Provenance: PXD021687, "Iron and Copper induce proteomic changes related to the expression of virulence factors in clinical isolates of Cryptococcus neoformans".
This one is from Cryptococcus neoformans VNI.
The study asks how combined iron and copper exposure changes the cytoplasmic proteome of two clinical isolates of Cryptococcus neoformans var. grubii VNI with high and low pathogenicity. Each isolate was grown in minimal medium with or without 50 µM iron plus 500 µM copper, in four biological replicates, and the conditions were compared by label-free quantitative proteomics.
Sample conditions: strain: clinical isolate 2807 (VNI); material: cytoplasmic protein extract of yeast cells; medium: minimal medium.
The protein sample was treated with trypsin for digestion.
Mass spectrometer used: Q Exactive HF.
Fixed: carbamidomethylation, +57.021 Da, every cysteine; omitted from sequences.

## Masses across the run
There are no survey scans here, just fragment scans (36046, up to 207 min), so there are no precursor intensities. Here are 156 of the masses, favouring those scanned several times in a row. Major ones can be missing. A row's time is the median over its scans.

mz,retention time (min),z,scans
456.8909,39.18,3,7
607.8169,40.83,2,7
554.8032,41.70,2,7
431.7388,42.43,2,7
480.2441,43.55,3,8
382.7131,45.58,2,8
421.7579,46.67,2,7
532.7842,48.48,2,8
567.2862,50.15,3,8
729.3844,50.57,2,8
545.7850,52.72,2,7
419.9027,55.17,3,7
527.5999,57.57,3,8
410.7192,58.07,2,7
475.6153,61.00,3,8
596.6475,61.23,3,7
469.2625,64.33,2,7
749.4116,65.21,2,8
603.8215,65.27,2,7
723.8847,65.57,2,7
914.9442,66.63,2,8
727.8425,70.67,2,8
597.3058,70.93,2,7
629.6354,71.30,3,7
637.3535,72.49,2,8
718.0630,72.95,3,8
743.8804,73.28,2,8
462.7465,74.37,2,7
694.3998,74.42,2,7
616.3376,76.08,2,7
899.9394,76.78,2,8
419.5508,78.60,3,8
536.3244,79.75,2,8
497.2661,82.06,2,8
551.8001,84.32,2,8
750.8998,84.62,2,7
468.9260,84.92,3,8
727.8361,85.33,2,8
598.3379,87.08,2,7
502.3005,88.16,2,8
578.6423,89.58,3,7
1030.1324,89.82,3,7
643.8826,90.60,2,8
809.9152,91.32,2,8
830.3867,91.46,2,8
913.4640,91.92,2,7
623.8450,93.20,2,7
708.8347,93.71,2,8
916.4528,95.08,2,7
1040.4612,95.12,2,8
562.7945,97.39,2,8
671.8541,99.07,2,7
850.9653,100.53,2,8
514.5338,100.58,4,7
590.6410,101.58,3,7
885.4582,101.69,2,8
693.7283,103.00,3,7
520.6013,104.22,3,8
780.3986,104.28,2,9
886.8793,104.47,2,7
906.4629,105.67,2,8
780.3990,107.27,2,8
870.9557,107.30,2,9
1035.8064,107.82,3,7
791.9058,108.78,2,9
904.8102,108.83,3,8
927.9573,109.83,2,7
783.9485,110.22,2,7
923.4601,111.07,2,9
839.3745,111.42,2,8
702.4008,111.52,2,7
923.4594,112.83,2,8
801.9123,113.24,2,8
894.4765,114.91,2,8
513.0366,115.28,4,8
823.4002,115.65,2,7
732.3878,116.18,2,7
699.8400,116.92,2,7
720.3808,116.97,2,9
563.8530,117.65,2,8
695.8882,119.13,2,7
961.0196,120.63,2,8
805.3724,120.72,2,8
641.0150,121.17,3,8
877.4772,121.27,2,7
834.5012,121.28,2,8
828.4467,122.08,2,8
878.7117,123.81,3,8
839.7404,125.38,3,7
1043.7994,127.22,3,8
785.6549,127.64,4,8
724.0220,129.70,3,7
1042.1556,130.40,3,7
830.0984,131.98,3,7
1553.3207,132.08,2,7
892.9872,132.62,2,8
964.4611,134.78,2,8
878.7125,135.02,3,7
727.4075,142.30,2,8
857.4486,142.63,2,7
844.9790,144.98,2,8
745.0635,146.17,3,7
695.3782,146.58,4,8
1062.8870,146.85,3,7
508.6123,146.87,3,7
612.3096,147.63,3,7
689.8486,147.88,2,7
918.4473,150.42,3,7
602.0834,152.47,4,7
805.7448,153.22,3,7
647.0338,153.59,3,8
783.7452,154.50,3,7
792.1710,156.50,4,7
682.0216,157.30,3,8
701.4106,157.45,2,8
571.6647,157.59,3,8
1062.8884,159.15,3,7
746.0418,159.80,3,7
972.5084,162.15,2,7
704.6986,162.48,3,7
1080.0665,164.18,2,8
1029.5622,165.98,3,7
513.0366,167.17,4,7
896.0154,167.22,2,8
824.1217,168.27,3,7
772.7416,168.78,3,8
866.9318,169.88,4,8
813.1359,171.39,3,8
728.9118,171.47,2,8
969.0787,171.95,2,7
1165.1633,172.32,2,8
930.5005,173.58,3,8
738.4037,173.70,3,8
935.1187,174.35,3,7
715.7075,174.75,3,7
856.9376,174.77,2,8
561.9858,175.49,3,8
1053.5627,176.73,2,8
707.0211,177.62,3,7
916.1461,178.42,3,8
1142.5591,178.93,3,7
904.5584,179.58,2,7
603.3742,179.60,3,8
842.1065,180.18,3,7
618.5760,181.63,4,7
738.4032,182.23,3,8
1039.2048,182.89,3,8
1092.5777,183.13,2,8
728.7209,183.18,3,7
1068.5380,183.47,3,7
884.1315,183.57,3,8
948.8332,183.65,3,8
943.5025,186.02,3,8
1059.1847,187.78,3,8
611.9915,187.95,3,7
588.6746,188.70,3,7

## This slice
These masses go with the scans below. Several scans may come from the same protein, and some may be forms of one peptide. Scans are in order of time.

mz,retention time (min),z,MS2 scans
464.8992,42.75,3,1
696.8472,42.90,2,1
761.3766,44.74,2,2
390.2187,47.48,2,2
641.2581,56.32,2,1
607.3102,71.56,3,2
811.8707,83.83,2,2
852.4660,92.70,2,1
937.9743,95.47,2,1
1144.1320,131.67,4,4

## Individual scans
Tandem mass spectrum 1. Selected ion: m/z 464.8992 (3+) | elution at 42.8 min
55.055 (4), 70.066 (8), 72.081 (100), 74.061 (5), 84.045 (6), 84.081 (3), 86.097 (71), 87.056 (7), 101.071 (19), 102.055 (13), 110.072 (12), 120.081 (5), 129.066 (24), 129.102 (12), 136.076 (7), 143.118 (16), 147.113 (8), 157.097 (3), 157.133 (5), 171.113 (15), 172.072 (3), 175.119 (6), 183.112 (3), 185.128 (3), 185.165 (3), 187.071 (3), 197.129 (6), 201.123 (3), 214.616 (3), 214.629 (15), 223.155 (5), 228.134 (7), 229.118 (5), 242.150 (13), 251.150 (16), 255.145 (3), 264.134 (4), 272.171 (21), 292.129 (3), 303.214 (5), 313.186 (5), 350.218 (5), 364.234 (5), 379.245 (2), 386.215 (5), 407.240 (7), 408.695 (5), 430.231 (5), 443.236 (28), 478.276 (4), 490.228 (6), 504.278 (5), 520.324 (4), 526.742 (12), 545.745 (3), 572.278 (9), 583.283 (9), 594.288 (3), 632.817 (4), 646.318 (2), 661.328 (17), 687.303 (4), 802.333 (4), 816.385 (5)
Peptide: AGVLHIDDEGNPR, 99%
What each peak is:
m/z 70.066: immonium P
m/z 72.081: immonium V
m/z 84.045: immonium E-H2O
m/z 86.097: immonium L/I
m/z 87.056: immonium N
m/z 101.071: a2
m/z 102.055: immonium E
m/z 110.072: immonium H
m/z 129.066: b2
m/z 129.102: int. GV-CO
m/z 157.097: int. GV
m/z 172.072: int. GN
m/z 175.119: y1
m/z 187.071: int. EG
m/z 201.123: int. ID-CO
m/z 223.155: int. LH-CO
m/z 228.134: b3
m/z 229.118: int. ID
m/z 251.150: int. LH
m/z 255.145: y2-NH3
m/z 272.171: y2
m/z 350.218: int. VLH
m/z 364.234: int. LHI
m/z 386.215: y3
m/z 407.240: int. GVLH
m/z 443.236: y4
m/z 478.276: b5
m/z 526.742: y9(2+)
m/z 572.278: y5
m/z 583.283: y10(2+)
m/z 632.817: y11(2+)
m/z 661.328: y12(2+)
m/z 687.303: y6
m/z 802.333: y7

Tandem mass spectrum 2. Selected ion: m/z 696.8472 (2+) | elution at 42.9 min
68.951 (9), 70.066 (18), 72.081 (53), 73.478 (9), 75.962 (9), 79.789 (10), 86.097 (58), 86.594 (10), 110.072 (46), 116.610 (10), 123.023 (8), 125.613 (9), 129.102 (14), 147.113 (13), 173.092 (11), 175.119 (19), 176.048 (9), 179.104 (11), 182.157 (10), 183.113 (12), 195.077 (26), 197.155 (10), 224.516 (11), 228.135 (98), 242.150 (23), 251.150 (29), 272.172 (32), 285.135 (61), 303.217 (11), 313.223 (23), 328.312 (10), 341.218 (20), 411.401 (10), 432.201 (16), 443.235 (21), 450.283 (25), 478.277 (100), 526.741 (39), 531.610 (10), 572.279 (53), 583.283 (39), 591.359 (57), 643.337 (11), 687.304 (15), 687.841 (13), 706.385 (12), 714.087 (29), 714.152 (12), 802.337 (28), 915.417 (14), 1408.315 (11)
Same neutral mass as scan 1, at another charge and at about the same time. Shared peaks include scan 1's y1, y2, y4, y5, y6, y7, y9(2+) and y10(2+).
Peptide: AGVLHIDDEGNPR, 99%
What each peak is:
m/z 70.066: immonium P
m/z 72.081: immonium V
m/z 86.097: immonium L/I
m/z 110.072: immonium H
m/z 175.119: y1
m/z 228.135: b3
m/z 251.150: int. LH
m/z 272.172: y2
m/z 313.223: a4
m/z 341.218: b4
m/z 443.235: y4
m/z 450.283: a5
m/z 478.277: b5
m/z 526.741: y9(2+)
m/z 572.279: y5
m/z 583.283: y10(2+)
m/z 591.359: b6
m/z 687.304: y6
m/z 687.841: precursor-H2O(2+)
m/z 706.385: b7
m/z 802.337: y7
m/z 915.417: y8

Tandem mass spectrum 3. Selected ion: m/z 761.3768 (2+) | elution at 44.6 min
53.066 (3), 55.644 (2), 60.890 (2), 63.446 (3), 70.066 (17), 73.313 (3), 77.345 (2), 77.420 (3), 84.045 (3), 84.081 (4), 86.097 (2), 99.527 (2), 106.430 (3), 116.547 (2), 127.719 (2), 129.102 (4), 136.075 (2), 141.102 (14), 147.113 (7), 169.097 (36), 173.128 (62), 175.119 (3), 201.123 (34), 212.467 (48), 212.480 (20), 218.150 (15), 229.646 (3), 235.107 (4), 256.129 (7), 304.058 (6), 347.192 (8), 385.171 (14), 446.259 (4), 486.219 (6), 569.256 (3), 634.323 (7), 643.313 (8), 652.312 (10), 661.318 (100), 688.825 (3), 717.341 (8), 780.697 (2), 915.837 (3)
Peptide: TVPASETTTGMVEAK, 90%
What each peak is:
m/z 70.066: immonium P
m/z 84.045: immonium E-H2O
m/z 84.081: immonium K-NH3
m/z 129.102: y1-H2O
m/z 141.102: int. PA-CO
m/z 147.113: y1
m/z 169.097: int. PA
m/z 173.128: a2
m/z 201.123: b2
m/z 218.150: y2
m/z 256.129: int. PAS
m/z 347.192: y3
m/z 385.171: int. PASE
m/z 446.259: y4
m/z 486.219: int. PASET
m/z 634.323: y6
m/z 652.312: y13-H2O(2+)
m/z 661.318: y13(2+)

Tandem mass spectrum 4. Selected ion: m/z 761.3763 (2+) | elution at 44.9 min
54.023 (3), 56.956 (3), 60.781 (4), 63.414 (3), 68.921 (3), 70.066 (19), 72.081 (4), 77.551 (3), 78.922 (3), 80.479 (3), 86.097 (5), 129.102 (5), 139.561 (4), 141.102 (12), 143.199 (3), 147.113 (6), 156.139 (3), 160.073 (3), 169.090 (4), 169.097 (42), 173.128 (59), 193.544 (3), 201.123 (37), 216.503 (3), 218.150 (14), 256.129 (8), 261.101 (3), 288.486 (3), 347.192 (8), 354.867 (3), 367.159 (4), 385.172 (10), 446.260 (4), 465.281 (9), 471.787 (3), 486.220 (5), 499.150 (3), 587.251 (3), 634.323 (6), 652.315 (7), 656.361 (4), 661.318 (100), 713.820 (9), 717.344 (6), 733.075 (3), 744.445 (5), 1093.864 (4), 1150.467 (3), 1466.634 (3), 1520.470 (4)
Same precursor as scan 3 and at about the same time. Shared peaks include scan 3's b2, y1, y2, y3, y4, y6 and y13(2+).
Peptide: TVPASETTTGMVEAK, 90%
What each peak is:
m/z 70.066: immonium P
m/z 72.081: immonium V
m/z 129.102: y1-H2O
m/z 141.102: int. PA-CO
m/z 147.113: y1
m/z 169.097: int. PA
m/z 173.128: a2
m/z 201.123: b2
m/z 218.150: y2
m/z 256.129: int. PAS
m/z 347.192: y3
m/z 385.172: int. PASE
m/z 446.260: y4
m/z 486.220: int. PASET
m/z 634.323: y6
m/z 652.315: y13-H2O(2+)
m/z 661.318: y13(2+)

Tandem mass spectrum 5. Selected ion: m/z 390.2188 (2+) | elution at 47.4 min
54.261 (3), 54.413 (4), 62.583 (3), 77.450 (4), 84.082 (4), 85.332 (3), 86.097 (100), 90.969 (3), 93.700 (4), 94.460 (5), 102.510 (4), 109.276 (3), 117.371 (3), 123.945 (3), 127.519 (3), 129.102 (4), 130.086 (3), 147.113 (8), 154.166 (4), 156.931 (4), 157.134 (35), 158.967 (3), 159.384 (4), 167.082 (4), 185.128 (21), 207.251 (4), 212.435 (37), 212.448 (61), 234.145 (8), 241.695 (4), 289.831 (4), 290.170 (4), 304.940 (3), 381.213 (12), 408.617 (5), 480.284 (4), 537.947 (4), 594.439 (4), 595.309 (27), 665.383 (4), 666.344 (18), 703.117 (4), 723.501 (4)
Peptide: LADVFSK, 99%
What each peak is:
m/z 84.082: immonium K-NH3
m/z 86.097: immonium L/I
m/z 129.102: y1-H2O
m/z 130.086: y1-NH3
m/z 147.113: y1
m/z 157.134: a2
m/z 185.128: b2
m/z 234.145: y2
m/z 381.213: y3
m/z 480.284: y4
m/z 595.309: y5
m/z 666.344: y6

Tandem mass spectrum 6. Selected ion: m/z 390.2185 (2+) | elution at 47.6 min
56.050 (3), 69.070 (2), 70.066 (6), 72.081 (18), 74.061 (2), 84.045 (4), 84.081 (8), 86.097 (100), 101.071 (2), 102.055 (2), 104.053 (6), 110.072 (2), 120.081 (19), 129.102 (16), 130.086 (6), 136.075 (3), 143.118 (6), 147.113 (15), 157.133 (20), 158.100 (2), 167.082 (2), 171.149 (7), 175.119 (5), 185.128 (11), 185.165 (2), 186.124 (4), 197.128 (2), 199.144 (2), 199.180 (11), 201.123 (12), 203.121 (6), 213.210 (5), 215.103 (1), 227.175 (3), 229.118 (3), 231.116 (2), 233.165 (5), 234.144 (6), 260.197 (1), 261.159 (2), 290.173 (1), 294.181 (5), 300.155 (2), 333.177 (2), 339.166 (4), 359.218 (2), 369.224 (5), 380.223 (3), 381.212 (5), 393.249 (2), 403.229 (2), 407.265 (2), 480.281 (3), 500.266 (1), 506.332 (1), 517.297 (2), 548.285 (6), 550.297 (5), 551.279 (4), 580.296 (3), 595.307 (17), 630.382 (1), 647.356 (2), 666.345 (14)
The same precursor as scan 5 and at about the same time. The peaks in common include scan 5's b2, y1, y2, y3, y4, y5 and y6.
Peptide: LADVFSK, 99%
What each peak is:
m/z 72.081: immonium V
m/z 84.081: immonium K-NH3
m/z 86.097: immonium L/I
m/z 120.081: immonium F
m/z 129.102: y1-H2O
m/z 130.086: y1-NH3
m/z 147.113: y1
m/z 157.133: a2
m/z 185.128: b2
m/z 215.103: int. DV
m/z 234.144: y2
m/z 300.155: b3
m/z 381.212: y3
m/z 480.281: y4
m/z 595.307: y5
m/z 666.345: y6

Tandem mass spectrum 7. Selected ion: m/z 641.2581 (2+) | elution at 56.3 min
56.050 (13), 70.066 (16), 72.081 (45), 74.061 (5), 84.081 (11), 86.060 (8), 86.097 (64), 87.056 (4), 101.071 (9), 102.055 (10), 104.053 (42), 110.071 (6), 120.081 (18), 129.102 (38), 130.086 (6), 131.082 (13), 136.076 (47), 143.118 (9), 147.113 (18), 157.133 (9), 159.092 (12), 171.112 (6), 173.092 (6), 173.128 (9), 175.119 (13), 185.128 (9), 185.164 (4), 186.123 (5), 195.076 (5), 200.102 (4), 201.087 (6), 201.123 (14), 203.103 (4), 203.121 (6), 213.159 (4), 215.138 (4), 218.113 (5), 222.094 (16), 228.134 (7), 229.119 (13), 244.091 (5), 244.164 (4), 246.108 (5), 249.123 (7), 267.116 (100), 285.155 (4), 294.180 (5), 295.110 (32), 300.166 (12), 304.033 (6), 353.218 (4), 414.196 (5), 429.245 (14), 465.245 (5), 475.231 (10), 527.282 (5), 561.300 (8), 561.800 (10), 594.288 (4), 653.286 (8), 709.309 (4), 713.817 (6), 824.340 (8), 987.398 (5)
Peptide: MYYDDEGNFK, 99%
What each peak is:
m/z 84.081: immonium K-NH3
m/z 87.056: immonium N
m/z 102.055: immonium E
m/z 104.053: immonium M
m/z 120.081: immonium F
m/z 129.102: y1-H2O
m/z 130.086: y1-NH3
m/z 136.076: immonium Y
m/z 147.113: y1
m/z 267.116: a2
m/z 294.180: y2
m/z 295.110: b2
m/z 465.245: y4
m/z 594.288: y5
m/z 709.309: y6
m/z 824.340: y7
m/z 987.398: y8

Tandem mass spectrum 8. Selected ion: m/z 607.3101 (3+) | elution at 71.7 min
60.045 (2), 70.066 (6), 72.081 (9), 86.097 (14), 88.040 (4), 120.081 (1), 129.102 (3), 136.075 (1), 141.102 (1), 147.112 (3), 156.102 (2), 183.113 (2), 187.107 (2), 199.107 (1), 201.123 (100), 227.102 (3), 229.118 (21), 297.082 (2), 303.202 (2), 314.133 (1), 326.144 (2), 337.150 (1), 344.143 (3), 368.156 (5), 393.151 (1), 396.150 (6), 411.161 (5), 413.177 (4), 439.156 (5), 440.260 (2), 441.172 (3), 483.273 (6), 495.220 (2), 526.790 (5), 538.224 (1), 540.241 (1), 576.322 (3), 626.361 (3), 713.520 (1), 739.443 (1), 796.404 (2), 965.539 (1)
Peptide: unassigned

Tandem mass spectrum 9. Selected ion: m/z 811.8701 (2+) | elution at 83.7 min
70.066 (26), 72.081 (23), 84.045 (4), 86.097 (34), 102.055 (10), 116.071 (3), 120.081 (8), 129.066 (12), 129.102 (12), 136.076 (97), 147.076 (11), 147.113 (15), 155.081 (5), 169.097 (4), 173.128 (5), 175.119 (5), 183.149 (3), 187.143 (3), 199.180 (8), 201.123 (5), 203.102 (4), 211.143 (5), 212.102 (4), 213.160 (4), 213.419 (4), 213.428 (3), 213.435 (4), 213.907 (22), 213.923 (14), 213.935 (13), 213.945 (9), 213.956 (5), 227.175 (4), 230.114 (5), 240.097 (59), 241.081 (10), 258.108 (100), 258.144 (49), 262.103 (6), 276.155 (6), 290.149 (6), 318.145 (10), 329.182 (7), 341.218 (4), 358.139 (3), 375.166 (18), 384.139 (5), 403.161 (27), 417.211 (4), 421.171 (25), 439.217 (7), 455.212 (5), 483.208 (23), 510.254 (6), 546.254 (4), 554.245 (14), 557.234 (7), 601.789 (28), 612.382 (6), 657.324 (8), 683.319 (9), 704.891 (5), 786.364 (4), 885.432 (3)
Peptide: EQYPGYVEFAYEK, 99%
What each peak is:
m/z 70.066: immonium P
m/z 72.081: immonium V
m/z 84.045: immonium E-H2O
m/z 102.055: a1
m/z 120.081: immonium F
m/z 129.102: y1-H2O
m/z 136.076: immonium Y
m/z 147.113: y1
m/z 155.081: int. PG
m/z 230.114: a2
m/z 240.097: b2-H2O
m/z 241.081: b2-NH3
m/z 258.108: b2
m/z 258.144: y2-H2O
m/z 276.155: y2
m/z 318.145: int. YPG
m/z 403.161: b3-H2O
m/z 417.211: int. PGYV
m/z 421.171: b3
m/z 439.217: y3
m/z 510.254: y4
m/z 546.254: int. PGYVE
m/z 557.234: b5-H2O
m/z 601.789: y10(2+)
m/z 657.324: y5
m/z 683.319: y11(2+)
m/z 786.364: y6
m/z 885.432: y7

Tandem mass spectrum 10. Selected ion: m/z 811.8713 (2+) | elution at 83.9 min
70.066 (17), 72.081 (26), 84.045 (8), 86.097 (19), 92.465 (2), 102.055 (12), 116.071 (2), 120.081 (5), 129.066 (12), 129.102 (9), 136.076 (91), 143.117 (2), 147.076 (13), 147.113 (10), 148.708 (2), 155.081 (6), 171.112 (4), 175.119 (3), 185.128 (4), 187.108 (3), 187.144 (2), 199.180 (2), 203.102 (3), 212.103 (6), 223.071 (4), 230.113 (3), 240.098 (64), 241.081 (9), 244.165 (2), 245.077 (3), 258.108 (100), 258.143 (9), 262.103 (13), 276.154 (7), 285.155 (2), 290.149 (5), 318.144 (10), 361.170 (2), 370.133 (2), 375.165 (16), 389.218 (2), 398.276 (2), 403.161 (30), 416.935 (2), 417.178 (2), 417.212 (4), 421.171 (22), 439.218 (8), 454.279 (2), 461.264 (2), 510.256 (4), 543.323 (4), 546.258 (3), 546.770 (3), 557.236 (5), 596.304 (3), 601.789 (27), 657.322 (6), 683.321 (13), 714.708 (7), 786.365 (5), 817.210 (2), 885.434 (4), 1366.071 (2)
Same precursor as scan 9 and at about the same time. The peaks in common include scan 9's y2, y3, y4, y5, y6, y7, y10(2+) and y11(2+).
Peptide: EQYPGYVEFAYEK, 99%
What each peak is:
m/z 70.066: immonium P
m/z 72.081: immonium V
m/z 84.045: immonium E-H2O
m/z 102.055: a1
m/z 120.081: immonium F
m/z 129.102: y1-H2O
m/z 136.076: immonium Y
m/z 147.113: y1
m/z 155.081: int. PG
m/z 230.113: a2
m/z 240.098: b2-H2O
m/z 241.081: b2-NH3
m/z 258.108: b2
m/z 258.143: y2-H2O
m/z 276.154: y2
m/z 318.144: int. YPG
m/z 403.161: b3-H2O
m/z 417.212: int. PGYV
m/z 421.171: b3
m/z 439.218: y3
m/z 510.256: y4
m/z 546.258: int. PGYVE
m/z 557.236: b5-H2O
m/z 601.789: y10(2+)
m/z 657.322: y5
m/z 683.321: y11(2+)
m/z 786.365: y6
m/z 885.434: y7

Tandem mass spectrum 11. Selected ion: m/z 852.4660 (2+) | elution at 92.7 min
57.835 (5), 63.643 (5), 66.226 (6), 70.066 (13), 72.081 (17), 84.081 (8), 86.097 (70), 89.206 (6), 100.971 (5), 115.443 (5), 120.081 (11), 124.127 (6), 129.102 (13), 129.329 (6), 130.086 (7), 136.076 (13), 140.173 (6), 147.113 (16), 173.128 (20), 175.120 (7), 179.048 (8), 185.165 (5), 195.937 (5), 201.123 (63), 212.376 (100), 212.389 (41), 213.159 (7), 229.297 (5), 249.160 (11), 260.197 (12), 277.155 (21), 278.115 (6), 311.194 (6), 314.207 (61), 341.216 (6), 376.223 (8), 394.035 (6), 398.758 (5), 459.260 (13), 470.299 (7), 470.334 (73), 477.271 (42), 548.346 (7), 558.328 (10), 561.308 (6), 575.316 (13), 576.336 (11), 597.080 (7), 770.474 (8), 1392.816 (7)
Peptide: TVIYVGDGESGGVPLIK, 99%
What each peak is:
m/z 70.066: immonium P
m/z 72.081: immonium V
m/z 84.081: immonium K-NH3
m/z 86.097: immonium L/I
m/z 129.102: y1-H2O
m/z 130.086: y1-NH3
m/z 136.076: immonium Y
m/z 147.113: y1
m/z 173.128: a2
m/z 185.165: int. VI-CO
m/z 201.123: b2
m/z 213.159: int. VI
m/z 249.160: int. IY-CO
m/z 260.197: y2
m/z 277.155: int. IY
m/z 314.207: b3
m/z 376.223: int. VIY
m/z 459.260: b4-H2O
m/z 470.334: y4
m/z 477.271: b4
m/z 548.346: a5
m/z 558.328: b5-H2O
m/z 576.336: b5
m/z 770.474: y8

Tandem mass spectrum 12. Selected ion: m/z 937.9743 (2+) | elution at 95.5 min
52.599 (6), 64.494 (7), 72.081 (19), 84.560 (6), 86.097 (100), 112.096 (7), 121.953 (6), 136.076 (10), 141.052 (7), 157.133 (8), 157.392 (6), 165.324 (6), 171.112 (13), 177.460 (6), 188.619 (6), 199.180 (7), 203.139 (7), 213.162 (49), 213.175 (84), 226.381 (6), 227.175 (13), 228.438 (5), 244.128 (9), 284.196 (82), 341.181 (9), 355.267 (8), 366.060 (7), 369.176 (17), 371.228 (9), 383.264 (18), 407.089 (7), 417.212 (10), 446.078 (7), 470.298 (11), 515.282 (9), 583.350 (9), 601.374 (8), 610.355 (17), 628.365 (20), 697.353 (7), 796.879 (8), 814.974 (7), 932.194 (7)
Peptide: GLIVSGTPEAEEMEATLK, 90%
What each peak is:
m/z 72.081: immonium V
m/z 86.097: immonium L/I
m/z 171.112: b2
m/z 199.180: int. LI-CO
m/z 227.175: int. LI
m/z 244.128: int. VSG
m/z 284.196: b3
m/z 355.267: a4
m/z 383.264: b4
m/z 470.298: b5
m/z 610.355: b7-H2O
m/z 628.365: b7

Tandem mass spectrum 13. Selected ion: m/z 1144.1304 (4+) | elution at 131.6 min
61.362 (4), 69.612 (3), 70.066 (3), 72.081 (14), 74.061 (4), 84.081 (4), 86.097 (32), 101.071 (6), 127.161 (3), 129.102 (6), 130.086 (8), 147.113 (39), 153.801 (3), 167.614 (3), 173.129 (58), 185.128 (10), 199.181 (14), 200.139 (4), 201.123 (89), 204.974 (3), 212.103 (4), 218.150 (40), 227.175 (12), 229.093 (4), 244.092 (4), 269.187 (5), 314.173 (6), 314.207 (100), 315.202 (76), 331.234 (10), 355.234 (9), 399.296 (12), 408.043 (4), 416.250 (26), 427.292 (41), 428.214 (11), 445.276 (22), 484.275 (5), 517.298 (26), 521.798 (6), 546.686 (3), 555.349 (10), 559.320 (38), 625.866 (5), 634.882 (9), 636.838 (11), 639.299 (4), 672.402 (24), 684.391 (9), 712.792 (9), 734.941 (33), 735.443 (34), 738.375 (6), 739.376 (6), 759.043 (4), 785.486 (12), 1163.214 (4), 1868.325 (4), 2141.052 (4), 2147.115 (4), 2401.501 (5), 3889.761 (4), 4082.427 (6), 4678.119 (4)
Peptide: unidentified

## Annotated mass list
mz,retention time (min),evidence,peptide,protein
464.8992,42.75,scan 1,AGVLHIDDEGNPR,HIV Tat-specific factor 1 (J9VW93)
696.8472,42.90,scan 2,AGVLHIDDEGNPR,HIV Tat-specific factor 1 (J9VW93)
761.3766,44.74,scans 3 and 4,TVPASETTTGMVEAK,Pheromone-processing carboxypeptidase KEX1 (J9VRT9)
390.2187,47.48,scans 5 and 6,LADVFSK,HIV Tat-specific factor 1 (J9VW93)
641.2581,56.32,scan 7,MYYDDEGNFK,HIV Tat-specific factor 1 (J9VW93)
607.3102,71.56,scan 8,unknown,-
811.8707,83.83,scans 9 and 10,EQYPGYVEFAYEK,Pheromone-processing carboxypeptidase KEX1 (J9VRT9)
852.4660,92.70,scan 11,TVIYVGDGESGGVPLIK,Pheromone-processing carboxypeptidase KEX1 (J9VRT9)
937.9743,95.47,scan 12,GLIVSGTPEAEEMEATLK,Pheromone-processing carboxypeptidase KEX1 (J9VRT9)
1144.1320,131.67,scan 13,unknown,-

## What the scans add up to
- Scans 1, 2, 5, 6 and 7: 3 peptides of HIV Tat-specific factor 1 (CNAG_06670, J9VW93). These scans cover residues 166-185 and 188-197 of its 435 residues.
- Scans 3, 4, 9, 10, 11 and 12: 4 peptides of Pheromone-processing carboxypeptidase KEX1 (CNAG_02494, J9VRT9). These scans cover residues 145-159, 264-294 and 525-541 of its 666 residues.